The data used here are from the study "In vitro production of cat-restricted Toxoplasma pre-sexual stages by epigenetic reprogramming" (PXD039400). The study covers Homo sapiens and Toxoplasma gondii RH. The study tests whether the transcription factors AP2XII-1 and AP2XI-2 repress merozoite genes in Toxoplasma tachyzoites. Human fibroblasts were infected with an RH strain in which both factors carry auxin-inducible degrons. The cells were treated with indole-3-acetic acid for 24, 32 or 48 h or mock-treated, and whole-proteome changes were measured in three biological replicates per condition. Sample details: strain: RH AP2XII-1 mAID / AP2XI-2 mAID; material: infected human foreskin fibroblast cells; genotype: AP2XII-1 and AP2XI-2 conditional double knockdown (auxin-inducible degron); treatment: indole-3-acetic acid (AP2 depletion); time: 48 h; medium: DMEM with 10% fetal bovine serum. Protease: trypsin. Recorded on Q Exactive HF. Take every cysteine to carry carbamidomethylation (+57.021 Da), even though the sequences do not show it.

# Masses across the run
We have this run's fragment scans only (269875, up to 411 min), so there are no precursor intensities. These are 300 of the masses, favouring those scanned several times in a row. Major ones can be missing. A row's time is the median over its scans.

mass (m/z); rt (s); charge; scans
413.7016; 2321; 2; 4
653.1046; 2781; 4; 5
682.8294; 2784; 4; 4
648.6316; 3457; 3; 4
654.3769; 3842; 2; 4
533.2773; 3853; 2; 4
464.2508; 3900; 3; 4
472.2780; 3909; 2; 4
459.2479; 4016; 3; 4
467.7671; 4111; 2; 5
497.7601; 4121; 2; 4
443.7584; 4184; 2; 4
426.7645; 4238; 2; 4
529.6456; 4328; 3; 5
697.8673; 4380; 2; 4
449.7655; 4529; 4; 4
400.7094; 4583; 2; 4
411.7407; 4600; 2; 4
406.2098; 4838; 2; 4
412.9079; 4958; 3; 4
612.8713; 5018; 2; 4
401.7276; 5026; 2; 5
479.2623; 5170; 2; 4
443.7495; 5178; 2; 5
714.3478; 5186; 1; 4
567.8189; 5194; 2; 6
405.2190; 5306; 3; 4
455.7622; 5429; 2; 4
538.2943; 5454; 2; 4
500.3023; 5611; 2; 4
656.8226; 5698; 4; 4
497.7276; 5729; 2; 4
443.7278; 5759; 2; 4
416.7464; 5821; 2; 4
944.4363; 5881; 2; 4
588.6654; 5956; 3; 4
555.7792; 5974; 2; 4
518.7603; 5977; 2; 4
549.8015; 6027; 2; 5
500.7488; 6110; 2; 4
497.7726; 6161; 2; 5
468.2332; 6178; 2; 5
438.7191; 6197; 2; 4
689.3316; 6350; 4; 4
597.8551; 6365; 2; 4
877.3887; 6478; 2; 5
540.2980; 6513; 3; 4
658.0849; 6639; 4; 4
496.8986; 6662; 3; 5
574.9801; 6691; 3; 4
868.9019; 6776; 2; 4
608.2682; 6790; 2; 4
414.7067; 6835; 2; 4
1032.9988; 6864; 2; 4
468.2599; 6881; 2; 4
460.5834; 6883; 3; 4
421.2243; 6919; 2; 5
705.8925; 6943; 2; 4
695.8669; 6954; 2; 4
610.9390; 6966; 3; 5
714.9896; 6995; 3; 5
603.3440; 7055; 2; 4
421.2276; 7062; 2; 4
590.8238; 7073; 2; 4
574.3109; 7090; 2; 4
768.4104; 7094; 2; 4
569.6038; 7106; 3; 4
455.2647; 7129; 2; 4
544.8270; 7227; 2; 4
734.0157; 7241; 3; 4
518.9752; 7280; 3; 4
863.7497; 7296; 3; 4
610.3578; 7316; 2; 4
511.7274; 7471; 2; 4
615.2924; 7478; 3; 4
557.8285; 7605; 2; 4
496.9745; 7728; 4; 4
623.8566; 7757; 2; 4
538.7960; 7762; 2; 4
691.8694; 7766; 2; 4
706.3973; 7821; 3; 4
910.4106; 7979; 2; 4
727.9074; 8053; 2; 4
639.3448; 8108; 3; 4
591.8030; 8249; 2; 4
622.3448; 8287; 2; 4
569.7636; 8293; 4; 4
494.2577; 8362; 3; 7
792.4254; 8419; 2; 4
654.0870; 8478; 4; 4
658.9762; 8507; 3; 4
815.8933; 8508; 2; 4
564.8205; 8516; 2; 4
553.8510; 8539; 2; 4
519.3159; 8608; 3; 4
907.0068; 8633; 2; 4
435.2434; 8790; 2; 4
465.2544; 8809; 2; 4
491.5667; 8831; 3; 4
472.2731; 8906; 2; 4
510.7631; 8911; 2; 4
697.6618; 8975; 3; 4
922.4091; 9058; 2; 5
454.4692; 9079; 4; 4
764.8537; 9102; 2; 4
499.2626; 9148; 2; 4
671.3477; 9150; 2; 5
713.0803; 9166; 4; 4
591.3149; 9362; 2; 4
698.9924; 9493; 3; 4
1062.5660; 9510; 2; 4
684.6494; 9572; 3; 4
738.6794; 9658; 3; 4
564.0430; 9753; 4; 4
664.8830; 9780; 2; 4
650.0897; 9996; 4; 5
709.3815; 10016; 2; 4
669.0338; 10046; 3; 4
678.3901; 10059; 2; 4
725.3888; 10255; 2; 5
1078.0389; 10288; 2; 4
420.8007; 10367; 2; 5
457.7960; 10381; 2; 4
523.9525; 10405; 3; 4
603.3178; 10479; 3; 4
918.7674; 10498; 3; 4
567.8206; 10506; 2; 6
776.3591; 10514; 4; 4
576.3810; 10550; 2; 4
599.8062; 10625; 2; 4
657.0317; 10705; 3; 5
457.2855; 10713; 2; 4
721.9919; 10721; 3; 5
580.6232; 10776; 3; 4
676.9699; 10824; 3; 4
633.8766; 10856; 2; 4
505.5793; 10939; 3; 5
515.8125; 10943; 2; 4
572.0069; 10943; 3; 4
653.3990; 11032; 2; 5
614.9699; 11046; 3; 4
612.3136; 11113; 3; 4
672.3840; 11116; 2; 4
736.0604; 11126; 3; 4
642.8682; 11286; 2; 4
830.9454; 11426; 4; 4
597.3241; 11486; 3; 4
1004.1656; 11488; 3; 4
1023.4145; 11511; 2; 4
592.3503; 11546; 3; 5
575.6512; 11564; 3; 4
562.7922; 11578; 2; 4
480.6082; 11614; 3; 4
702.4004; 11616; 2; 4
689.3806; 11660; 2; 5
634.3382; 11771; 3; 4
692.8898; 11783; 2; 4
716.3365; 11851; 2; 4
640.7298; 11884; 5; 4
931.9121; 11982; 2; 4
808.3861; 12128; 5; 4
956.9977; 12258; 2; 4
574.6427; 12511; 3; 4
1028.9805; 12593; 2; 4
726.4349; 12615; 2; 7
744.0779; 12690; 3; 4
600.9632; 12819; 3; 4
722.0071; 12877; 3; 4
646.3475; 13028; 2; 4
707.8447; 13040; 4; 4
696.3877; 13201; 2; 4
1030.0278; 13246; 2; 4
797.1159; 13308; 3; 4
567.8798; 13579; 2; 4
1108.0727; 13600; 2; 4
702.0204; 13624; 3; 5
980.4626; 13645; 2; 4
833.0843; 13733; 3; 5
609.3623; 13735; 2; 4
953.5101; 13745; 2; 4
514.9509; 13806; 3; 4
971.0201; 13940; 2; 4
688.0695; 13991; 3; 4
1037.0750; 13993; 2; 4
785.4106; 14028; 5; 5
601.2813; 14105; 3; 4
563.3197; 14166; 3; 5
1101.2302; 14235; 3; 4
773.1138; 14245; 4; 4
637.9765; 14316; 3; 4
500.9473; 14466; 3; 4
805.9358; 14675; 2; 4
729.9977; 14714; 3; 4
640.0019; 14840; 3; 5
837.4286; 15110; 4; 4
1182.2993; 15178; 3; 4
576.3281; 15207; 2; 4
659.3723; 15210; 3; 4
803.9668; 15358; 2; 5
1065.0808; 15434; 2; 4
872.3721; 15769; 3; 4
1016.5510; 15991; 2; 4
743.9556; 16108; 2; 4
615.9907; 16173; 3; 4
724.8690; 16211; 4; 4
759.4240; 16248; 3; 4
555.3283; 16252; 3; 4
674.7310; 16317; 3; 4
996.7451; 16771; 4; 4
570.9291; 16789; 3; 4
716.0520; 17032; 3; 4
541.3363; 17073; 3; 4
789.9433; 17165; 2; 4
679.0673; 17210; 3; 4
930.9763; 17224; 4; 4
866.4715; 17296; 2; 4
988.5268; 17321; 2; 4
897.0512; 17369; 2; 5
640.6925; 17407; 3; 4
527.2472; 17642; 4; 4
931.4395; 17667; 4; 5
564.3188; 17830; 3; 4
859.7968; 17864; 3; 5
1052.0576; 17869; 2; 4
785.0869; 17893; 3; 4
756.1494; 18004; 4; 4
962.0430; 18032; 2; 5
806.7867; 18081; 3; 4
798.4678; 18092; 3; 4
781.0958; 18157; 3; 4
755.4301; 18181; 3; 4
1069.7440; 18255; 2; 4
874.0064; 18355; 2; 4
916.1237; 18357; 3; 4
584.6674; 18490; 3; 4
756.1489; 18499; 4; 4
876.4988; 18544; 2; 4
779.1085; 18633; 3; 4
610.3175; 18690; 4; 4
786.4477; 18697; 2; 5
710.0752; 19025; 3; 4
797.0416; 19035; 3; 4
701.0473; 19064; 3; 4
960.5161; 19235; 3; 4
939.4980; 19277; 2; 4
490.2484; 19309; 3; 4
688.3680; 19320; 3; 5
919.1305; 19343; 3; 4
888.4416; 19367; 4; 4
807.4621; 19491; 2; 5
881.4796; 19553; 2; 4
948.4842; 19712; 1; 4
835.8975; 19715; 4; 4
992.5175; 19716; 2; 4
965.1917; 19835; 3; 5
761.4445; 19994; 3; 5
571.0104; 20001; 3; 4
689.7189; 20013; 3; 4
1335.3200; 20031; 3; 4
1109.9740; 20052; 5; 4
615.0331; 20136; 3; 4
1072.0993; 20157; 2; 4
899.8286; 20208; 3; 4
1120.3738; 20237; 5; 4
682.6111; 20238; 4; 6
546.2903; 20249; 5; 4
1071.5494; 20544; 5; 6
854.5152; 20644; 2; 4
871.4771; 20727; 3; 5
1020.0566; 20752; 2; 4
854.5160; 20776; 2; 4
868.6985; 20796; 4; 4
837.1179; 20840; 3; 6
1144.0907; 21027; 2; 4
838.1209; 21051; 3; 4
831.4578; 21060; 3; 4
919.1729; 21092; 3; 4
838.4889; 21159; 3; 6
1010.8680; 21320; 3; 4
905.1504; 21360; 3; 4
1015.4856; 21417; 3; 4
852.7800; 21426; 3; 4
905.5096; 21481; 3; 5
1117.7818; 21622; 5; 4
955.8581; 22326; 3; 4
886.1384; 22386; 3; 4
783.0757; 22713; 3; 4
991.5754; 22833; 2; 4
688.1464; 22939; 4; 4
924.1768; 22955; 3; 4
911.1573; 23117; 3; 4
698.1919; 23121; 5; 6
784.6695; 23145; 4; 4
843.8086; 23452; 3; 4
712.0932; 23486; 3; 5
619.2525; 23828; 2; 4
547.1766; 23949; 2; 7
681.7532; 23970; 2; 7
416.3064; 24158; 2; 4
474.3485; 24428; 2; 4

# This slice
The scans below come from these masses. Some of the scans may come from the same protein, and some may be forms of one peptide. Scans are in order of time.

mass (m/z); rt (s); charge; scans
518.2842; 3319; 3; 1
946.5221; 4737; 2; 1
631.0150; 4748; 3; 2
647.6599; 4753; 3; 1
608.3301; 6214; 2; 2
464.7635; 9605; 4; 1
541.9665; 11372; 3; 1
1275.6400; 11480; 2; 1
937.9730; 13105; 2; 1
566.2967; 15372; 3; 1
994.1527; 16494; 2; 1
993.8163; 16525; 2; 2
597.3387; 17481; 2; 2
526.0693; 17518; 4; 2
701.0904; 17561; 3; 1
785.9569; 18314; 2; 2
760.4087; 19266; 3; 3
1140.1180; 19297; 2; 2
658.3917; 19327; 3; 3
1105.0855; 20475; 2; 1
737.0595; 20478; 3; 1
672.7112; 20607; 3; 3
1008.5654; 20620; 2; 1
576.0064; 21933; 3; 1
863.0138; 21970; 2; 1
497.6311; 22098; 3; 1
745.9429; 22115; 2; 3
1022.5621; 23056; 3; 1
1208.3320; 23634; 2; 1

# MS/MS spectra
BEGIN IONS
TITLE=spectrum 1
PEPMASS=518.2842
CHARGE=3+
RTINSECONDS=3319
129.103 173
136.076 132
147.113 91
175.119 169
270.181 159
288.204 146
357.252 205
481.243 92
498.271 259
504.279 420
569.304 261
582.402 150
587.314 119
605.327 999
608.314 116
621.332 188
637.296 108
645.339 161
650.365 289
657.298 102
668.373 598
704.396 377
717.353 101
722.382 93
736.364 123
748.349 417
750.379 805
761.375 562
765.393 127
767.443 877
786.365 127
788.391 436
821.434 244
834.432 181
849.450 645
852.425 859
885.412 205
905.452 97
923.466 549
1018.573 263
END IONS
Peak labels:
m/z 147.113: y(1) +K
m/z 504.279: y(5)
m/z 605.327: y(6) +T
m/z 704.396: y(7) +V
m/z 621.332: b(5)
m/z 750.379: b(6) +E
m/z 849.450: b(7) +V
m/z 129.103: y(1)-18
m/z 587.314: y(6)-18
m/z 722.382: a(6)
Top candidate: LQLHEEVVTGAQTK
Confidence in the match: 90%
Protein: tRNA nucleotidyltransferase/poly(A) polymerase family protein (TGRH88_054660, A0A7J6JY71, Toxoplasma gondii)

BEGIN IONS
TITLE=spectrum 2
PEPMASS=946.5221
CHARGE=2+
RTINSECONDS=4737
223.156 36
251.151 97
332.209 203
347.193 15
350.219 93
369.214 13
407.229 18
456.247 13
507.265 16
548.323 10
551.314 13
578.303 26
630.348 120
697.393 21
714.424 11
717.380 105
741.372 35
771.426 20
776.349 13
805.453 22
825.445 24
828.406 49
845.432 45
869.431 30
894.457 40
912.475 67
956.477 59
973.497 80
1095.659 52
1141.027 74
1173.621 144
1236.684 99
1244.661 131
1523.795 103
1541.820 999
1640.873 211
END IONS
Peak labels:
m/z 347.193: y(3) +AEK
m/z 630.348: y(6) +PSV
m/z 717.380: y(7) +S
m/z 845.432: y(8) +Q
m/z 973.497: y(9) +Q
m/z 1173.621: y(11) +SL
m/z 1244.661: y(12) +A
m/z 1541.820: y(15) +PTV
m/z 771.426: y(15)^2
m/z 1640.873: y(16) +V
m/z 251.151: b(2) +HL
m/z 350.219: b(3) +V
m/z 548.323: b(5) +PT
m/z 805.453: b(8) +VAS
m/z 828.406: y(8)-17
m/z 956.477: y(9)-17
m/z 578.303: y(11)-18^2
m/z 1523.795: y(15)-18
m/z 332.209: b(3)-18
m/z 223.156: a(2)
m/z 369.214: internal-PTVA
m/z 456.247: internal-PTVAS
Top candidate: HLVPTVASLQQSPSVAEK isolated at M+1
Confidence in the match: 99%
Protein: Importin-alpha re-exporter, putative (BN1205_056990, A0A125YW03, Toxoplasma gondii)

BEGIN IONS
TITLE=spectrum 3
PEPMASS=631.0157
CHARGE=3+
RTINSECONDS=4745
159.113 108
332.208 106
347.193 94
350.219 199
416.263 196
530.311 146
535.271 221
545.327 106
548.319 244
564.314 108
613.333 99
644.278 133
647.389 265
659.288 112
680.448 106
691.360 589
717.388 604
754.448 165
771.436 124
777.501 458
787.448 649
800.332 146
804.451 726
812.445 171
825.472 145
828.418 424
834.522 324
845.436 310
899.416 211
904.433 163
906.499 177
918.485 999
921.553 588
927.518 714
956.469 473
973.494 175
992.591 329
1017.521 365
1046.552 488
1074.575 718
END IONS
Peak labels:
m/z 347.193: y(3) +AEK
m/z 845.436: y(8)
m/z 973.494: y(9) +Q
m/z 350.219: b(3) +HLV
m/z 548.319: b(5) +PT
m/z 647.389: b(6) +V
m/z 828.418: y(8)-17
m/z 956.469: y(9)-17
m/z 332.208: b(3)-18
m/z 530.311: b(5)-18
m/z 787.448: b(8)-18
Top candidate: HLVPTVASLQQSPSVAEK
Confidence in the match: 90%
Protein: Importin-alpha re-exporter, putative (BN1205_056990, A0A125YW03, Toxoplasma gondii)

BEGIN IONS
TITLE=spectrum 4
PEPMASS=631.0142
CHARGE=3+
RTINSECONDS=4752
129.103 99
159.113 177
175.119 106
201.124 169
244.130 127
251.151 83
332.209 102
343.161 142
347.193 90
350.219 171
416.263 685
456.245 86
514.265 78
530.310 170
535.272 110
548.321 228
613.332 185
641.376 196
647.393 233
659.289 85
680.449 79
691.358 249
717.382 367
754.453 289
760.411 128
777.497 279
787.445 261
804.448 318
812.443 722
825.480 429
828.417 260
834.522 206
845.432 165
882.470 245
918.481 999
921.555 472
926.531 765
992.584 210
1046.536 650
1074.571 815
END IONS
The same precursor as scan 3 and at about the same time. Recurring here: scan 3's b(3), b(5), b(6), y(3) and y(8).
Peak labels:
m/z 347.193: y(3) +AEK
m/z 717.382: y(7)
m/z 845.432: y(8) +Q
m/z 251.151: b(2) +HL
m/z 350.219: b(3) +V
m/z 548.321: b(5) +PT
m/z 647.393: b(6) +V
m/z 129.103: y(1)-18
m/z 828.417: y(8)-17
m/z 535.272: y(10)-17^2
m/z 812.443: y(16)-17^2
m/z 332.209: b(3)-18
m/z 530.310: b(5)-18
m/z 787.445: b(8)-18
m/z 456.245: internal-PTVAS
Top candidate: HLVPTVASLQQSPSVAEK
Confidence in the match: 90%
Protein: Importin-alpha re-exporter, putative (BN1205_056990, A0A125YW03, Toxoplasma gondii)

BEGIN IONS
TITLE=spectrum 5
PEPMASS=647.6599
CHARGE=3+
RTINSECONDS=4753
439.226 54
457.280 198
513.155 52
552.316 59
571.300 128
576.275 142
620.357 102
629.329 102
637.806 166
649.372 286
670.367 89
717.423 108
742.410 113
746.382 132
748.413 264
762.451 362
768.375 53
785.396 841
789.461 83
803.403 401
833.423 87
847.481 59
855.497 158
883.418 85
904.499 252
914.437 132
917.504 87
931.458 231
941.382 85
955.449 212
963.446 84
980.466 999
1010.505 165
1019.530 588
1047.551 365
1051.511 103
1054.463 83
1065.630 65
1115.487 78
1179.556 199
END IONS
Peak labels:
m/z 576.275: y(5)
m/z 746.382: y(7) +GI
m/z 803.403: y(8) +G
m/z 931.458: y(9) +Q
m/z 571.300: b(4)
m/z 670.367: b(5) +V
m/z 785.396: b(6) +D
m/z 1010.505: b(8) +PQ
m/z 914.437: y(9)-17
m/z 768.375: b(6)-17
Top candidate: RLWDVDPQQGGISEANR
Confidence in the match: 90%
Protein: Importin-alpha re-exporter, putative (BN1205_056990, A0A125YW03, Toxoplasma gondii)

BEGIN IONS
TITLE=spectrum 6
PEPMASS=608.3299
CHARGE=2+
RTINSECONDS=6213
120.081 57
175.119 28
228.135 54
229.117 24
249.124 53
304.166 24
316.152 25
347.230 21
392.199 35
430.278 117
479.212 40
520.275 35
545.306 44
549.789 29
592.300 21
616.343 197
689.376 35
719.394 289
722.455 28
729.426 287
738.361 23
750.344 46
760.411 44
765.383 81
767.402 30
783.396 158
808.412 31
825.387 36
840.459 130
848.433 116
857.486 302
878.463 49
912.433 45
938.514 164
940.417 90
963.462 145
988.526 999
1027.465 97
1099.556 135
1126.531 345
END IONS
Peak labels:
m/z 175.119: y(1) +R
m/z 430.278: y(4) +ALA
m/z 545.306: y(5) +D
m/z 616.343: y(6) +A
m/z 729.426: y(7) +L
m/z 857.486: y(8) +Q
m/z 988.526: y(9) +M
m/z 228.135: b(2) +VQ
m/z 840.459: y(8)-17
m/z 1099.556: y(10)-17
m/z 549.789: y(10)-18^2
Top candidate: VQMQLADALAR
Confidence in the match: 99%
Protein: Importin-alpha re-exporter, putative (BN1205_056990, A0A125YW03, Toxoplasma gondii)

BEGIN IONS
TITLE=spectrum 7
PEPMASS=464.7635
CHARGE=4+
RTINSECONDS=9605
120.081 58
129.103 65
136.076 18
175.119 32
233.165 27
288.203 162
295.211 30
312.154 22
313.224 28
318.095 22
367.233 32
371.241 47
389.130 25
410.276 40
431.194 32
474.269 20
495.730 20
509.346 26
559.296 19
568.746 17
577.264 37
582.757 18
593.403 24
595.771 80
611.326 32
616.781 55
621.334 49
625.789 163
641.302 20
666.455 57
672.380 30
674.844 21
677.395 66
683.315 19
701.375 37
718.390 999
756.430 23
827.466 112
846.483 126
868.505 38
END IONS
Peak labels:
m/z 175.119: y(1) +R
m/z 288.203: y(2) +L
m/z 474.269: y(4) +AD
m/z 621.334: y(5) +F
m/z 718.390: y(6) +P
m/z 846.483: y(7) +K
m/z 313.224: b(3) +AKL
m/z 410.276: b(4) +P
m/z 509.346: b(5) +V
m/z 295.211: b(3)-18
m/z 312.154: internal-PVD
m/z 318.095: internal-DSD
m/z 389.130: internal-DSDA
m/z 431.194: internal-PFAD
m/z 120.081: immonium F
Top candidate: AKLPVDSDALKPFADLR
Confidence in the match: 99%
Protein: tRNA nucleotidyltransferase/poly(A) polymerase family protein (TGRH88_054660, A0A7J6JY71, Toxoplasma gondii)

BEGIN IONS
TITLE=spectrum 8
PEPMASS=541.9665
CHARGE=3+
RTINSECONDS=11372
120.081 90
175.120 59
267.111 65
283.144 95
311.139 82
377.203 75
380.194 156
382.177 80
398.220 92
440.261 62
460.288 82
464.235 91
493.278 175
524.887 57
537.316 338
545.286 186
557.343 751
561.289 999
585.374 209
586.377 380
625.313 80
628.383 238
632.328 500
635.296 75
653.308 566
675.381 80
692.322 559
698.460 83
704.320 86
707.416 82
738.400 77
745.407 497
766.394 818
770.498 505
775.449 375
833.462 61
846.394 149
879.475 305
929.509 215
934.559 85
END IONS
Peak labels:
m/z 377.203: y(3) +TEK
m/z 464.235: y(4) +S
m/z 561.289: y(5) +P
m/z 632.328: y(6) +A
m/z 745.407: y(7) +L
m/z 267.111: b(2) +EH
m/z 380.194: b(3) +L
m/z 493.278: b(4) +L
m/z 653.308: b(5) +C
m/z 766.394: b(6) +L
m/z 879.475: b(7) +L
m/z 635.296: b(5)-18
m/z 625.313: a(5)
m/z 738.400: a(6)
Top candidate: EHLLCLLLAPSTEK
Confidence in the match: 98%
Protein: Importin-alpha re-exporter, putative (BN1205_056990, A0A125YW03, Toxoplasma gondii)

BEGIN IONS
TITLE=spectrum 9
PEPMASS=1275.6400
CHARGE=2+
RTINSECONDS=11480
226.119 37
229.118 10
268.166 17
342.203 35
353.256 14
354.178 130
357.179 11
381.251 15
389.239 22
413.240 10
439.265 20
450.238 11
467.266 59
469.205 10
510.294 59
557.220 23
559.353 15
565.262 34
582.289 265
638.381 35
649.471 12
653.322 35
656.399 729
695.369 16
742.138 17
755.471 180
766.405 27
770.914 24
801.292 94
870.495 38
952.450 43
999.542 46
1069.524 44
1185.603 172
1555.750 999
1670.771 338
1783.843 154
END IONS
Peak labels:
m/z 389.239: y(3) +LEK
m/z 559.353: y(5) +GL
m/z 656.399: y(6) +P
m/z 755.471: y(7) +V
m/z 870.495: y(8) +D
m/z 999.542: y(9) +E
m/z 1185.603: y(11) +AD
m/z 1555.750: y(15)
m/z 1670.771: y(16) +D
m/z 1783.843: y(17) +I
m/z 229.118: b(2) +LD
m/z 342.203: b(3) +L
m/z 413.240: b(4) +A
m/z 510.294: b(5) +P
m/z 766.405: b(7) +QQ
m/z 638.381: y(6)-18
m/z 226.119: internal-PQ
m/z 268.166: internal-PGL
m/z 354.178: internal-PQQ
m/z 357.179: internal-QID
m/z 381.251: internal-PGLL
m/z 557.220: internal-PSADAD
m/z 582.289: internal-PQQID
Top candidate: LDLAPQQIDPSADADEDVPGLLEK isolated at M+1
Confidence in the match: 98%
Protein: Importin-alpha re-exporter, putative (BN1205_056990, A0A125YW03, Toxoplasma gondii)

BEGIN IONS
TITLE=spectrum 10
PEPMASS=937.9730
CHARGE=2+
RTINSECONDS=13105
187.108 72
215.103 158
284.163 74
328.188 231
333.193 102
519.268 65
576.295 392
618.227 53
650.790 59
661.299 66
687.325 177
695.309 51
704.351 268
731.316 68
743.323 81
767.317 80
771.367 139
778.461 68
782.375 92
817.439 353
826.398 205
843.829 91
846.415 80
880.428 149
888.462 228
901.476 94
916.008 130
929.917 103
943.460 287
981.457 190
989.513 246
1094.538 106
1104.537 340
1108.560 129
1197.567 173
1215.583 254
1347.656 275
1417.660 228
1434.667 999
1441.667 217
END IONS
Peak labels:
m/z 333.193: y(2) +WK
m/z 519.268: y(3) +W
m/z 576.295: y(4) +G
m/z 704.351: y(5) +Q
m/z 817.439: y(6) +L
m/z 888.462: y(7) +A
m/z 989.513: y(8) +T
m/z 1104.537: y(9) +D
m/z 1347.656: y(11) +DQ
m/z 1434.667: y(12) +S
m/z 215.103: b(2) +DV
m/z 328.188: b(3) +I
m/z 687.325: y(5)-17
m/z 1215.583: y(10)-17
m/z 1417.660: y(12)-17
m/z 187.108: a(2)
Top candidate: DVILSDQDTALQGWWK
Confidence in the match: 99%
Protein: tRNA nucleotidyltransferase/poly(A) polymerase family protein (TGRH88_054660, A0A7J6JY71, Toxoplasma gondii)

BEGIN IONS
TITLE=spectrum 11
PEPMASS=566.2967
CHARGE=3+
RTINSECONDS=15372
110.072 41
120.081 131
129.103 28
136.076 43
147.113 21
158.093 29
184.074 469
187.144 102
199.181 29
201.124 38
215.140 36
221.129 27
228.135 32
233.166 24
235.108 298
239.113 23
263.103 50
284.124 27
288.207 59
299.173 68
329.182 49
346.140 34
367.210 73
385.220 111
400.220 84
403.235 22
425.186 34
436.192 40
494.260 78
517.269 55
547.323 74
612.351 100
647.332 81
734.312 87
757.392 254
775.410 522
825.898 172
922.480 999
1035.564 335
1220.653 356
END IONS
Peak labels:
m/z 147.113: y(1) +K
m/z 385.220: y(3) +HT
m/z 612.351: y(5) +NL
m/z 1035.564: y(8) +LFY
m/z 1220.653: y(10) +NA
m/z 263.103: b(2) +DF
m/z 775.410: b(7)
m/z 922.480: b(8) +F
m/z 129.103: y(1)-18
m/z 367.210: y(3)-18
m/z 346.140: b(3)-18
m/z 757.392: b(7)-18
m/z 235.108: a(2)
m/z 187.144: internal-TL-28
m/z 215.140: internal-TL
m/z 228.135: internal-LN
m/z 239.113: internal-HT
m/z 299.173: internal-LNA
m/z 329.182: internal-TLN
m/z 400.220: internal-TLNA
m/z 425.186: internal-FYN
m/z 110.072: immonium H
m/z 120.081: immonium F
m/z 136.076: immonium Y
Top candidate: DFTLNALFYNLHTK
Confidence in the match: 99%
Protein: tRNA nucleotidyltransferase/poly(A) polymerase family protein (TGRH88_054660, A0A7J6JY71, Toxoplasma gondii)

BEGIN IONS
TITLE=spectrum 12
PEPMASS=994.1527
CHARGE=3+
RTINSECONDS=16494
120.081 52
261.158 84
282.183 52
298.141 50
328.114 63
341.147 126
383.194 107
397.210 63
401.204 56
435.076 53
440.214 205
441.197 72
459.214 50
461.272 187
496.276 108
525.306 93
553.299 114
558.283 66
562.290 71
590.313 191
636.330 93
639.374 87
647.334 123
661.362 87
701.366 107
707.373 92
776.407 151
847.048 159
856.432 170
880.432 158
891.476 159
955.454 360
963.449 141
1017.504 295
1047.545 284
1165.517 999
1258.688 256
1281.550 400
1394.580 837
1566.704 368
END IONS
Peak labels:
m/z 261.158: y(3) +GGK
m/z 461.272: y(5) +SL
m/z 590.313: y(6) +E
m/z 776.407: y(8) +SV
m/z 1165.517: y(12)
m/z 1394.580: y(14) +ND
m/z 401.204: b(4)
m/z 661.362: b(6) +IF
m/z 383.194: b(4)-18
m/z 496.276: b(5)-18
m/z 341.147: internal-PDQ
m/z 440.214: internal-PDQV
m/z 553.299: internal-PDQVL
m/z 120.081: immonium F
Top candidate: VVDSIFSLPDQVLTANDGDGCSVESLGGK isolated at M+1
Confidence in the match: 90%
Protein: tRNA nucleotidyltransferase/poly(A) polymerase family protein (TGRH88_054660, A0A7J6JY71, Toxoplasma gondii)

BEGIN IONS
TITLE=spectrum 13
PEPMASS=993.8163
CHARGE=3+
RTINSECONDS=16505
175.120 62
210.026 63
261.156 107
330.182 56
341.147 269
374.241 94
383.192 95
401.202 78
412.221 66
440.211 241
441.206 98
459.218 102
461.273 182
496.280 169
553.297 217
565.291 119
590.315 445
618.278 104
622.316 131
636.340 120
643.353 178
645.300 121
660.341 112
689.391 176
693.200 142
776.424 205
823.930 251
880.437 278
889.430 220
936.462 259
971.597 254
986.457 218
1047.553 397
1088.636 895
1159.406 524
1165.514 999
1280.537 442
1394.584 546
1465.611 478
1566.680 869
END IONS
Peak labels:
m/z 261.156: y(3) +GGK
m/z 374.241: y(4) +L
m/z 461.273: y(5) +S
m/z 590.315: y(6) +E
m/z 689.391: y(7) +V
m/z 776.424: y(8) +S
m/z 936.462: y(9) +C
m/z 1165.514: y(12) +GDG
m/z 1280.537: y(13) +D
m/z 1394.584: y(14) +N
m/z 1465.611: y(15) +A
m/z 1566.680: y(16) +T
m/z 889.430: y(26)^3
m/z 401.202: b(4)
m/z 383.192: b(4)-18
m/z 496.280: b(5)-18
m/z 643.353: b(6)-18
m/z 341.147: internal-PDQ
m/z 553.297: internal-PDQVL
Top candidate: VVDSIFSLPDQVLTANDGDGCSVESLGGK
Confidence in the match: 90%
Protein: tRNA nucleotidyltransferase/poly(A) polymerase family protein (TGRH88_054660, A0A7J6JY71, Toxoplasma gondii)

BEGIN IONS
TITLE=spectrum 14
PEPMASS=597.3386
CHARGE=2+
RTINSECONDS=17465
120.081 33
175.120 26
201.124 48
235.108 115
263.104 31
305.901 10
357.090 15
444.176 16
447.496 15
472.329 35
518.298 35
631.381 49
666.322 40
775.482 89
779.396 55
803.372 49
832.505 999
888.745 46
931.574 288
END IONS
Peak labels:
m/z 175.120: y(1) +R
m/z 472.329: y(4) +ALL
m/z 775.482: y(7) +GFV
m/z 832.505: y(8) +G
m/z 931.574: y(9) +V
m/z 263.104: b(2) +DF
m/z 235.108: a(2)
m/z 120.081: immonium F
Top candidate: DFVGGFVALLR
Confidence in the match: 99%
Protein: Importin-alpha re-exporter, putative (BN1205_056990, A0A125YW03, Toxoplasma gondii)

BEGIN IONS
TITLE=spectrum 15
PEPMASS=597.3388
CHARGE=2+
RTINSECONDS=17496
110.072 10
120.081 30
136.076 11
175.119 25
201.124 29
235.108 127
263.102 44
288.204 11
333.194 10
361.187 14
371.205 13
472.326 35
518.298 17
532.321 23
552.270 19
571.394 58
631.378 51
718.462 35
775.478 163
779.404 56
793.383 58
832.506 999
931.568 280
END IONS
The same precursor as scan 14. The peaks in common include scan 14's b(2), y(1), y(4), y(7), y(8) and y(9).
Peak labels:
m/z 175.119: y(1) +R
m/z 288.204: y(2) +L
m/z 472.326: y(4) +AL
m/z 571.394: y(5) +V
m/z 718.462: y(6) +F
m/z 775.478: y(7) +G
m/z 832.506: y(8) +G
m/z 931.568: y(9) +V
m/z 263.102: b(2) +DF
m/z 793.383: b(8)
m/z 235.108: a(2)
m/z 361.187: internal-FVGG
m/z 120.081: immonium F
Top candidate: DFVGGFVALLR
Confidence in the match: 99%
Protein: Importin-alpha re-exporter, putative (BN1205_056990, A0A125YW03, Toxoplasma gondii)

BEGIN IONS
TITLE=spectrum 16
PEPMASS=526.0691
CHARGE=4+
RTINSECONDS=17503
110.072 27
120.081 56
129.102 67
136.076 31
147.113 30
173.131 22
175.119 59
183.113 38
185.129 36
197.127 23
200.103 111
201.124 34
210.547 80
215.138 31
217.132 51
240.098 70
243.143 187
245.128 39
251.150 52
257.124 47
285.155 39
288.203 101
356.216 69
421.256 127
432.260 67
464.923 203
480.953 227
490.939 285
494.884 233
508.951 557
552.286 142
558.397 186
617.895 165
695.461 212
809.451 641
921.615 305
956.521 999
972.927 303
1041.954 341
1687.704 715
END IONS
Peak labels:
m/z 147.113: y(1) +K
m/z 558.397: y(5)
m/z 695.461: y(6) +H
m/z 921.615: y(8) +IL
m/z 617.895: y(11)^2 +ALE
m/z 200.103: b(2) +AQ
m/z 129.102: y(1)-18
m/z 552.286: b(5)-17
m/z 110.072: immonium H
Top candidate: AQLQQQVAALEILHAVLKK
Confidence in the match: 90%
Protein: Importin-alpha re-exporter, putative (BN1205_056990, A0A125YW03, Toxoplasma gondii)

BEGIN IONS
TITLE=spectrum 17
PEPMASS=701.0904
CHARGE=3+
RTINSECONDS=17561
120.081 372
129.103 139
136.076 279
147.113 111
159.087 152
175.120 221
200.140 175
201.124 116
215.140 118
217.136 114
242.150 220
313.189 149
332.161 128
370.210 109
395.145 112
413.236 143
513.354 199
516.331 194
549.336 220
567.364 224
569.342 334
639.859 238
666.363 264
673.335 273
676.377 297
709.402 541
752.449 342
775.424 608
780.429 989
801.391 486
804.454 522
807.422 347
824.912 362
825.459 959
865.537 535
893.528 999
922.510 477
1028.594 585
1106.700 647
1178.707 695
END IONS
Peak labels:
m/z 147.113: y(1) +K
m/z 567.364: y(5)
m/z 1106.700: y(10)
m/z 200.140: b(2) +KA
m/z 569.342: b(5) +QLQ
m/z 825.459: b(7) +QQ
m/z 413.236: b(7)^2
m/z 129.103: y(1)-18
Top candidate: KAQLQQQVAALEILHAVLK
Confidence in the match: 90%
Protein: Importin-alpha re-exporter, putative (BN1205_056990, A0A125YW03, Toxoplasma gondii)

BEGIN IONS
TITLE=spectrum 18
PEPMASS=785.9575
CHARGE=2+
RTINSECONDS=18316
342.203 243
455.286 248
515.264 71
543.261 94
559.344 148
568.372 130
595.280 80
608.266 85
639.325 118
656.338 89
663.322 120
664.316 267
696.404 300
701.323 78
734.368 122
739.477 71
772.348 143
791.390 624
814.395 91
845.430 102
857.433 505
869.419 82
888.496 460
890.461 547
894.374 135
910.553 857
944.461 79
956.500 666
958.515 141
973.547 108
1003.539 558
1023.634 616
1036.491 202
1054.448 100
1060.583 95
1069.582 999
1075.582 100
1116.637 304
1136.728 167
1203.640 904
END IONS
Peak labels:
m/z 734.368: y(8)
m/z 791.390: y(9) +G
m/z 890.461: y(10) +V
m/z 1003.539: y(11) +L
m/z 1116.637: y(12) +L
m/z 342.203: b(3) +DLL
m/z 455.286: b(4) +L
m/z 568.372: b(5) +L
Top candidate: DLLLLLVGAEASSAAK
Confidence in the match: 90%
Protein: Importin-alpha re-exporter, putative (BN1205_056990, A0A125YW03, Toxoplasma gondii)
Likely co-fragmented peptide: DVSSIIVAFGYPFR, 2+, precursor 785.92. Ions: y(5) 639.325, y(7) 857.433, y(8) 956.500, y(9) 1069.582

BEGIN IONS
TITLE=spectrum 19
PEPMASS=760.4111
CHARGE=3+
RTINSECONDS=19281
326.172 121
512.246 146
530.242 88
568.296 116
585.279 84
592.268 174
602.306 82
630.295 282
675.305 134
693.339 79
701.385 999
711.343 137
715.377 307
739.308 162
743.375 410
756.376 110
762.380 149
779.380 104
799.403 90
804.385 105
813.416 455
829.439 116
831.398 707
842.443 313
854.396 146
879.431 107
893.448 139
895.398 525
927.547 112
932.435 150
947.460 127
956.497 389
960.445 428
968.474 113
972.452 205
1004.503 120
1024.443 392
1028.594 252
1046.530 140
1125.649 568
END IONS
Peak labels:
m/z 701.385: y(6)
m/z 927.547: y(8) +LL
m/z 1028.594: y(9) +T
m/z 1125.649: y(10) +P
m/z 530.242: b(5)
m/z 326.172: internal-DLP
m/z 512.246: internal-PLDW
Top candidate: IAETDLPLDWPTLLPELSQK
Confidence in the match: 90%
Protein: Importin-alpha re-exporter, putative (BN1205_056990, A0A125YW03, Toxoplasma gondii)

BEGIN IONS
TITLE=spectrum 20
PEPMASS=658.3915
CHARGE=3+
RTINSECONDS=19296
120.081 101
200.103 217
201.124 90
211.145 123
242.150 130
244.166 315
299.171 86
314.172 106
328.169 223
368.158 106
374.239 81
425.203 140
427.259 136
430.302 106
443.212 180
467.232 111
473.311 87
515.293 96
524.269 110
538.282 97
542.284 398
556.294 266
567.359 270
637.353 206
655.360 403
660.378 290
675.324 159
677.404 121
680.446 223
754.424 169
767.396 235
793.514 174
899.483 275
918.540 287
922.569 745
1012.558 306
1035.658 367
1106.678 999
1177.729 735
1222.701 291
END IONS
Compared with scan 16, the neutral mass is about 128.09 Da lighter. Recurring here: that scan's b(2). Shifted by that mass: that scan's y(5) to 430.302 (y(4) here), y(6) to 567.359 (y(5) here), y(8) to 793.514 (y(7) here).
Peak labels:
m/z 430.302: y(4)
m/z 567.359: y(5) +H
m/z 680.446: y(6) +L
m/z 793.514: y(7) +I
m/z 922.569: y(8) +E
m/z 1035.658: y(9) +L
m/z 1106.678: y(10) +A
m/z 1177.729: y(11) +A
m/z 200.103: b(2) +AQ
m/z 242.150: internal-QL
m/z 299.171: internal-QVA
m/z 314.172: internal-ALE
Top candidate: AQLQQQVAALEILHAVLK
Confidence in the match: 99%
Protein: Importin-alpha re-exporter, putative (BN1205_056990, A0A125YW03, Toxoplasma gondii)
Likely co-fragmented peptide: EVVDVLVPLIEENALVPK, 3+, precursor 659.38. Ions: y(2) 244.166, b(4) 443.212, b(5) 542.284, y(8) 899.483, y(11) 1222.701

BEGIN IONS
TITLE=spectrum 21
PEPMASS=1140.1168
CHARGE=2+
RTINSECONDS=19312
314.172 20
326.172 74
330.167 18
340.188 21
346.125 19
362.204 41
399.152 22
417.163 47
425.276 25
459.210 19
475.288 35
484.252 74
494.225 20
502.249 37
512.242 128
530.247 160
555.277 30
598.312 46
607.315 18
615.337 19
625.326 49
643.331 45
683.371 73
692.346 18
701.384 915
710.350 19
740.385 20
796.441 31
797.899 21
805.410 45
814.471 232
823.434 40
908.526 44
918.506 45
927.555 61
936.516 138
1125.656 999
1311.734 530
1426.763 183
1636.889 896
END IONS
The same neutral mass as scan 19, in a different charge state. The peaks in common include scan 19's b(5), y(6), y(8) and y(10).
Peak labels:
m/z 362.204: y(3) +SQK
m/z 475.288: y(4) +L
m/z 701.384: y(6) +PE
m/z 814.471: y(7) +L
m/z 927.555: y(8) +L
m/z 1125.656: y(10) +PT
m/z 1311.734: y(11) +W
m/z 1426.763: y(12) +D
m/z 1636.889: y(14) +PL
m/z 314.172: b(3) +IAE
m/z 530.247: b(5) +TD
m/z 643.331: b(6) +L
m/z 740.385: b(7) +P
m/z 683.371: y(6)-18
m/z 512.242: b(5)-18
m/z 625.326: b(6)-18
m/z 502.249: a(5)
m/z 615.337: a(6)
m/z 326.172: internal-DLP
m/z 330.167: internal-TDL
m/z 340.188: internal-LPE
m/z 346.125: internal-ETD
m/z 417.163: internal-AETD
m/z 425.276: internal-PTLL
m/z 459.210: internal-ETDL
m/z 555.277: internal-PELSQ
m/z 710.350: internal-PLDWPT
Top candidate: IAETDLPLDWPTLLPELSQK
Confidence in the match: 99%
Protein: Importin-alpha re-exporter, putative (BN1205_056990, A0A125YW03, Toxoplasma gondii)

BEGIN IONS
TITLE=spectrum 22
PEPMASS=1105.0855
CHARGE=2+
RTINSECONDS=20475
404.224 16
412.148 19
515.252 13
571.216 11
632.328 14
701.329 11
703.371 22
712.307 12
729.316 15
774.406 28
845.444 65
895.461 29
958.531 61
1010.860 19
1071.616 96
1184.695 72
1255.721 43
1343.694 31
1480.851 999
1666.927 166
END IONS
Peak labels:
m/z 404.224: y(3) +QTR
m/z 632.328: y(5) +ID
m/z 703.371: y(6) +A
m/z 774.406: y(7) +A
m/z 845.444: y(8) +A
m/z 958.531: y(9) +L
m/z 1071.616: y(10) +L
m/z 1184.695: y(11) +L
m/z 1255.721: y(12) +A
m/z 1480.851: y(14) +PQ
m/z 1666.927: y(15) +W
m/z 729.316: b(7)
m/z 412.148: b(5)-18
Top candidate: EAGGDIWPQALLLAAAIDQTR
Confidence in the match: 99%
Protein: tRNA nucleotidyltransferase/poly(A) polymerase family protein (TGRH88_054660, A0A7J6JY71, Toxoplasma gondii)

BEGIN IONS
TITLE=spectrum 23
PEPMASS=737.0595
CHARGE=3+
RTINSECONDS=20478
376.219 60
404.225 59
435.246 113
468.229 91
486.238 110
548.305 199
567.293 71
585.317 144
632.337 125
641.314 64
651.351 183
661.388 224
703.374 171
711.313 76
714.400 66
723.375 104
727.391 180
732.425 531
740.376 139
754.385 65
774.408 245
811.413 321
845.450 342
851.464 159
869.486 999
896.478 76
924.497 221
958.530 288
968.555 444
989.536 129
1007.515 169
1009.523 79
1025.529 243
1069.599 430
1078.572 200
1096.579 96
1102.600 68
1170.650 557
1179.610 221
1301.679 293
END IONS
The same neutral mass as scan 22, at another charge and at about the same time. Shared peaks include scan 22's y(3), y(5), y(6), y(7), y(8) and y(9).
Peak labels:
m/z 404.225: y(3) +QTR
m/z 632.337: y(5) +ID
m/z 703.374: y(6) +A
m/z 774.408: y(7) +A
m/z 845.450: y(8) +A
m/z 958.530: y(9) +L
m/z 711.313: b(7)-18
Top candidate: EAGGDIWPQALLLAAAIDQTR
Confidence in the match: 90%
Protein: tRNA nucleotidyltransferase/poly(A) polymerase family protein (TGRH88_054660, A0A7J6JY71, Toxoplasma gondii)

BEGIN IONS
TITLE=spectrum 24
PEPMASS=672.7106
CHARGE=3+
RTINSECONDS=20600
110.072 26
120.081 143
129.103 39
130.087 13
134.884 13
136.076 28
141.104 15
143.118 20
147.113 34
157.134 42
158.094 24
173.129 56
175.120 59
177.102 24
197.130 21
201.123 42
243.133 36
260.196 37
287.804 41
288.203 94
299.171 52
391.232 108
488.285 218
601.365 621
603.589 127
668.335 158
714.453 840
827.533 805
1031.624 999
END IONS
Peak labels:
m/z 175.120: y(1) +R
m/z 288.203: y(2) +L
m/z 488.285: y(4) +AE
m/z 601.365: y(5) +L
m/z 714.453: y(6) +L
m/z 827.533: y(7) +L
m/z 1031.624: y(9) +GF
m/z 299.171: b(3) +IAN
m/z 158.094: y(1)-17
m/z 157.134: a(2)
m/z 173.129: internal-VT-28
m/z 201.123: internal-VT
m/z 243.133: internal-EL
m/z 120.081: immonium F
Top candidate: IANVTDAATQGFLLLAELR
Confidence in the match: 90%
Protein: tRNA nucleotidyltransferase/poly(A) polymerase family protein (TGRH88_054660, A0A7J6JY71, Toxoplasma gondii)

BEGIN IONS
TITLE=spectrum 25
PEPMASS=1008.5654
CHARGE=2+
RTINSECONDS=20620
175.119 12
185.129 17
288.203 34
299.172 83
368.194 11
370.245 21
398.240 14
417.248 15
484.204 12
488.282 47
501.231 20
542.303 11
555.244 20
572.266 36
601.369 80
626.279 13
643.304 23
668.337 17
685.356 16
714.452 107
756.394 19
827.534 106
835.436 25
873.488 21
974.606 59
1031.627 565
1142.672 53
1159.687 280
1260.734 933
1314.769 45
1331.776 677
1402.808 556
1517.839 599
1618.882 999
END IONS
The same neutral mass as scan 24, at another charge and at about the same time. The peaks in common include scan 24's b(3), y(1), y(2), y(4), y(5), y(6), y(7) and y(9).
Peak labels:
m/z 175.119: y(1) +R
m/z 288.203: y(2) +L
m/z 417.248: y(3) +E
m/z 488.282: y(4) +A
m/z 601.369: y(5) +L
m/z 714.452: y(6) +L
m/z 827.534: y(7) +L
m/z 974.606: y(8) +F
m/z 1031.627: y(9) +G
m/z 1159.687: y(10) +Q
m/z 1260.734: y(11) +T
m/z 1331.776: y(12) +A
m/z 1402.808: y(13) +A
m/z 1517.839: y(14) +D
m/z 1618.882: y(15) +T
m/z 185.129: b(2) +IA
m/z 299.172: b(3) +N
m/z 398.240: b(4) +V
m/z 685.356: b(7) +TDA
m/z 756.394: b(8) +A
m/z 370.245: a(4)
Top candidate: IANVTDAATQGFLLLAELR
Confidence in the match: 99%
Protein: tRNA nucleotidyltransferase/poly(A) polymerase family protein (TGRH88_054660, A0A7J6JY71, Toxoplasma gondii)

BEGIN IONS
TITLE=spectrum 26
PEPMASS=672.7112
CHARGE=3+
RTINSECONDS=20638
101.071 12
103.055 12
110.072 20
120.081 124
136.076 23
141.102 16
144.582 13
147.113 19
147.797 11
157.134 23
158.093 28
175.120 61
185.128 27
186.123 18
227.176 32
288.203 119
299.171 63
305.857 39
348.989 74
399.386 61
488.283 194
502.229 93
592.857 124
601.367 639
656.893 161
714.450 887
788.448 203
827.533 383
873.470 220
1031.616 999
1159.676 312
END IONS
The same precursor as scan 24. Recurring here: that scan's b(3), y(1), y(2), y(4), y(5), y(6), y(7) and y(9).
Peak labels:
m/z 175.120: y(1) +R
m/z 288.203: y(2) +L
m/z 488.283: y(4) +AE
m/z 601.367: y(5) +L
m/z 714.450: y(6) +L
m/z 827.533: y(7) +L
m/z 1031.616: y(9) +GF
m/z 1159.676: y(10) +Q
m/z 185.128: b(2) +IA
m/z 299.171: b(3) +N
m/z 158.093: y(1)-17
m/z 157.134: a(2)
m/z 227.176: internal-LL
m/z 101.071: immonium Q
m/z 120.081: immonium F
Top candidate: IANVTDAATQGFLLLAELR
Confidence in the match: 99%
Protein: tRNA nucleotidyltransferase/poly(A) polymerase family protein (TGRH88_054660, A0A7J6JY71, Toxoplasma gondii)

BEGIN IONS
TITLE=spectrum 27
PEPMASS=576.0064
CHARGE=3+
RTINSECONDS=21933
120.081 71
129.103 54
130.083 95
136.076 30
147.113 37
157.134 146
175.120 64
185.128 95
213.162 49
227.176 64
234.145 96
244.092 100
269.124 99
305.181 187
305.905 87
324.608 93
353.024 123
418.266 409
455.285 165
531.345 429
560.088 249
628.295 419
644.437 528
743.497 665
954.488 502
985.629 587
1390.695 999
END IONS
Peak labels:
m/z 147.113: y(1) +K
m/z 234.145: y(2) +S
m/z 305.181: y(3) +A
m/z 418.266: y(4) +L
m/z 531.345: y(5) +L
m/z 644.437: y(6) +L
m/z 743.497: y(7) +V
m/z 985.629: y(9) +LE
m/z 185.128: b(2) +AI
m/z 628.295: b(7)
m/z 129.103: y(1)-18
m/z 157.134: a(2)
m/z 213.162: internal-VL
m/z 227.176: internal-LL
m/z 244.092: internal-AN[+0.9840]G
m/z 455.285: internal-LLEV
Top candidate: AIAN[+0.9840]GAELLEVLLLASK
Confidence in the match: 90%
Protein: Importin-alpha re-exporter, putative (BN1205_056990, A0A125YW03, Toxoplasma gondii)

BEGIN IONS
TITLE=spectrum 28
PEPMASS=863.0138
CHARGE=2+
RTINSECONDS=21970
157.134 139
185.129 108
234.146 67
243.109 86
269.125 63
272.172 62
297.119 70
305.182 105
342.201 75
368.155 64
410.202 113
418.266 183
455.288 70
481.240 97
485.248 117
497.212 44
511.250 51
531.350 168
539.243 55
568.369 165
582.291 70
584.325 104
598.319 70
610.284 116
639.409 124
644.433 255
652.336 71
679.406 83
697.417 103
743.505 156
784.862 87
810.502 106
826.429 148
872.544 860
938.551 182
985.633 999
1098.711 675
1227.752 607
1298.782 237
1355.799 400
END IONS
Compared with scan 27, this peptide measures about 0.98 Da lighter. Shared peaks include scan 27's b(2), y(2), y(3), y(4), y(5), y(6), y(7) and y(9).
Peak labels:
m/z 234.146: y(2) +SK
m/z 305.182: y(3) +A
m/z 418.266: y(4) +L
m/z 531.350: y(5) +L
m/z 644.433: y(6) +L
m/z 743.505: y(7) +V
m/z 872.544: y(8) +E
m/z 985.633: y(9) +L
m/z 1098.711: y(10) +L
m/z 1227.752: y(11) +E
m/z 1298.782: y(12) +A
m/z 1355.799: y(13) +G
m/z 185.129: b(2) +AI
m/z 410.202: b(5)-17
m/z 481.240: b(6)-17
m/z 610.284: b(7)-17
m/z 157.134: a(2)
m/z 243.109: internal-ANG
m/z 342.201: internal-LEV
m/z 455.288: internal-LLEV
Top candidate: AIANGAELLEVLLLASK
Confidence in the match: 99%
Protein: Importin-alpha re-exporter, putative (BN1205_056990, A0A125YW03, Toxoplasma gondii)

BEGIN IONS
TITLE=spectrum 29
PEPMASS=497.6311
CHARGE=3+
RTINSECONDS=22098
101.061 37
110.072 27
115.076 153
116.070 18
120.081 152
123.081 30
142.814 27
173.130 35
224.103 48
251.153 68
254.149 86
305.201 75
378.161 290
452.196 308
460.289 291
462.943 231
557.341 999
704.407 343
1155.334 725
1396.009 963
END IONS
Peak labels:
m/z 460.289: y(4)
m/z 557.341: y(5) +P
m/z 704.407: y(6) +F
m/z 254.149: b(3)-18
m/z 120.081: immonium F
Top candidate: ALSLAAFLFPLATR
Confidence in the match: 60%
Protein: tRNA nucleotidyltransferase/poly(A) polymerase family protein (TGRH88_054660, A0A7J6JY71, Toxoplasma gondii), if the peptide is right

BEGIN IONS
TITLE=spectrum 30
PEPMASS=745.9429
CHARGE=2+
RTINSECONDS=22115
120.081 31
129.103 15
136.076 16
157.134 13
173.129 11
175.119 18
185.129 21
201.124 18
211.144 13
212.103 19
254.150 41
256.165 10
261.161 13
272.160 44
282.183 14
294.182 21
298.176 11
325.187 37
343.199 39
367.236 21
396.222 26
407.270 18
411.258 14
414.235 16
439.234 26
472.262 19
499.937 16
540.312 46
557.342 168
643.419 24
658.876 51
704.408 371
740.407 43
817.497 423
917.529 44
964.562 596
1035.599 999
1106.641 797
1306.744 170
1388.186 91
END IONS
Peak labels:
m/z 175.119: y(1) +R
m/z 557.342: y(5)
m/z 704.408: y(6) +F
m/z 817.497: y(7) +L
m/z 964.562: y(8) +F
m/z 1035.599: y(9) +A
m/z 1106.641: y(10) +A
m/z 1306.744: y(12) +SL
m/z 185.129: b(2) +AL
m/z 272.160: b(3) +S
m/z 540.312: y(5)-17
m/z 254.150: b(3)-18
m/z 367.236: b(4)-18
m/z 157.134: a(2)
m/z 173.129: internal-LS-28
m/z 201.124: internal-LS
m/z 211.144: internal-PL
m/z 256.165: internal-LAA
m/z 261.161: internal-FL
m/z 282.183: internal-PLA
m/z 343.199: internal-SLAA
m/z 120.081: immonium F
Top candidate: ALSLAAFLFPLATR
Confidence in the match: 99%
Protein: tRNA nucleotidyltransferase/poly(A) polymerase family protein (TGRH88_054660, A0A7J6JY71, Toxoplasma gondii)

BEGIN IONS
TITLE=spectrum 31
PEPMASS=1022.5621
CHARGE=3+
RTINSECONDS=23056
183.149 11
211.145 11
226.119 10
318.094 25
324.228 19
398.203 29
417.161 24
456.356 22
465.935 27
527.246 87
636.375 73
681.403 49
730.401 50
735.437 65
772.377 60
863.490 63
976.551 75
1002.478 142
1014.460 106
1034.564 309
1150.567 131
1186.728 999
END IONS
Peak labels:
m/z 636.375: y(6)
m/z 735.437: y(7) +V
m/z 863.490: y(8) +Q
m/z 1186.728: y(11) +PLL
m/z 318.094: b(3) +SDD
m/z 417.161: b(4) +V
m/z 772.377: b(7) +LLE
m/z 183.149: internal-LP-28
m/z 211.145: internal-LP
m/z 324.228: internal-PLL
m/z 398.203: internal-PATQ
m/z 527.246: internal-PATQE
Top candidate: SDDVLLELQQVLPATQEPLLQVFGTALK
Confidence in the match: 90%
Protein: Importin-alpha re-exporter, putative (BN1205_056990, A0A125YW03, Toxoplasma gondii)

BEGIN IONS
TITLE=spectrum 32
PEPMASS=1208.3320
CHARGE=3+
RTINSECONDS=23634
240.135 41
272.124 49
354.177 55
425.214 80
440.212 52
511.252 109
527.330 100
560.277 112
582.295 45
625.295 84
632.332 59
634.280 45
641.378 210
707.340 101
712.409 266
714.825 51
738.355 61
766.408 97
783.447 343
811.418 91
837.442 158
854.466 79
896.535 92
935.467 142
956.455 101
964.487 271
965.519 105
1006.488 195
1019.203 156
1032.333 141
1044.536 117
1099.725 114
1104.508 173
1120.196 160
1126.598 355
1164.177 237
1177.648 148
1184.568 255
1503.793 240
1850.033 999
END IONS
Peak labels:
m/z 527.330: y(5)
m/z 641.378: y(6) +N
m/z 712.409: y(7) +A
m/z 783.447: y(8) +A
m/z 896.535: y(9) +L
m/z 1850.033: y(18)
m/z 272.124: b(3) +[+42.0106]-SAA
m/z 440.212: b(5) +PA
m/z 511.252: b(6) +A
m/z 625.295: b(8) +GG
m/z 766.408: y(8)-17
m/z 240.135: internal-AAP
m/z 354.177: internal-AANP
m/z 425.214: internal-PAAGGA
Top candidate: [+42.0106]-SAAPAAGGAPGDLQALAAQLPLASLLEETLAANPAAIR
Confidence in the match: 90%
Protein: Importin-alpha re-exporter, putative (BN1205_056990, A0A125YW03, Toxoplasma gondii)

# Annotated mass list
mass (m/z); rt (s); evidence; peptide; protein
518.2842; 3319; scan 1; LQLHEEVVTGAQTK; tRNA nucleotidyltransferase/poly(A) polymerase family protein (A0A7J6JY71)
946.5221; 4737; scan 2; HLVPTVASLQQSPSVAEK isolated at M+1; Importin-alpha re-exporter, putative (A0A125YW03)
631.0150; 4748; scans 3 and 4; HLVPTVASLQQSPSVAEK; Importin-alpha re-exporter, putative (A0A125YW03)
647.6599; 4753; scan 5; RLWDVDPQQGGISEANR; Importin-alpha re-exporter, putative (A0A125YW03)
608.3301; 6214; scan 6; VQMQLADALAR; Importin-alpha re-exporter, putative (A0A125YW03)
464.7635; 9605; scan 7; AKLPVDSDALKPFADLR; tRNA nucleotidyltransferase/poly(A) polymerase family protein (A0A7J6JY71)
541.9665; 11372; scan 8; EHLLCLLLAPSTEK; Importin-alpha re-exporter, putative (A0A125YW03)
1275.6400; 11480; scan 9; LDLAPQQIDPSADADEDVPGLLEK isolated at M+1; Importin-alpha re-exporter, putative (A0A125YW03)
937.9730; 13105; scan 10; DVILSDQDTALQGWWK; tRNA nucleotidyltransferase/poly(A) polymerase family protein (A0A7J6JY71)
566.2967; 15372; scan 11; DFTLNALFYNLHTK; tRNA nucleotidyltransferase/poly(A) polymerase family protein (A0A7J6JY71)
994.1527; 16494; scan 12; VVDSIFSLPDQVLTANDGDGCSVESLGGK isolated at M+1; tRNA nucleotidyltransferase/poly(A) polymerase family protein (A0A7J6JY71)
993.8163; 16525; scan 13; VVDSIFSLPDQVLTANDGDGCSVESLGGK; tRNA nucleotidyltransferase/poly(A) polymerase family protein (A0A7J6JY71)
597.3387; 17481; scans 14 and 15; DFVGGFVALLR; Importin-alpha re-exporter, putative (A0A125YW03)
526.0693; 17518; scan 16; AQLQQQVAALEILHAVLKK; Importin-alpha re-exporter, putative (A0A125YW03)
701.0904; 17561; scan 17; KAQLQQQVAALEILHAVLK; Importin-alpha re-exporter, putative (A0A125YW03)
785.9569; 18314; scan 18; DLLLLLVGAEASSAAK; Importin-alpha re-exporter, putative (A0A125YW03)
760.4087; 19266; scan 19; IAETDLPLDWPTLLPELSQK; Importin-alpha re-exporter, putative (A0A125YW03)
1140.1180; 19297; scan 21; IAETDLPLDWPTLLPELSQK; Importin-alpha re-exporter, putative (A0A125YW03)
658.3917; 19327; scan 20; AQLQQQVAALEILHAVLK; Importin-alpha re-exporter, putative (A0A125YW03)
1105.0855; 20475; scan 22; EAGGDIWPQALLLAAAIDQTR; tRNA nucleotidyltransferase/poly(A) polymerase family protein (A0A7J6JY71)
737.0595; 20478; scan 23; EAGGDIWPQALLLAAAIDQTR; tRNA nucleotidyltransferase/poly(A) polymerase family protein (A0A7J6JY71)
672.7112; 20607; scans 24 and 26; IANVTDAATQGFLLLAELR; tRNA nucleotidyltransferase/poly(A) polymerase family protein (A0A7J6JY71)
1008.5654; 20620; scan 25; IANVTDAATQGFLLLAELR; tRNA nucleotidyltransferase/poly(A) polymerase family protein (A0A7J6JY71)
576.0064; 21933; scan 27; AIAN[+0.9840]GAELLEVLLLASK; Importin-alpha re-exporter, putative (A0A125YW03)
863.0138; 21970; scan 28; AIANGAELLEVLLLASK; Importin-alpha re-exporter, putative (A0A125YW03)
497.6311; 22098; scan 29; ALSLAAFLFPLATR (uncertain); tRNA nucleotidyltransferase/poly(A) polymerase family protein (A0A7J6JY71), if the peptide is right
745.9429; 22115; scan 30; ALSLAAFLFPLATR; tRNA nucleotidyltransferase/poly(A) polymerase family protein (A0A7J6JY71)
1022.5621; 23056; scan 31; SDDVLLELQQVLPATQEPLLQVFGTALK; Importin-alpha re-exporter, putative (A0A125YW03)
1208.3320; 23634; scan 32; [+42.0106]-SAAPAAGGAPGDLQALAAQLPLASLLEETLAANPAAIR; Importin-alpha re-exporter, putative (A0A125YW03)

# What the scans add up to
- Scans 1, 7, 10, 11, 12, 13, 22, 23, 24, 25, 26 and 30: 8 peptides of tRNA nucleotidyltransferase/poly(A) polymerase family protein (TGRH88_054660, A0A7J6JY71, Toxoplasma gondii). These scans cover residues 150-163, 211-224, 335-382, 410-425, 501-514, 597-617 and 649-665 of its 735 residues. Scan 29 may belong here too.
- Scans 2, 3, 4, 5, 6, 8, 9, 14, 15, 16, 17, 18, 19, 20, 21, 27, 28, 31 and 32: 14 peptides of Importin-alpha re-exporter, putative (BN1205_056990, A0A125YW03, Toxoplasma gondii). These scans cover residues 2-39, 57-72, 85-101, 106-119, 121-189, 196-223, 246-262 and 282-316 of its 1049 residues.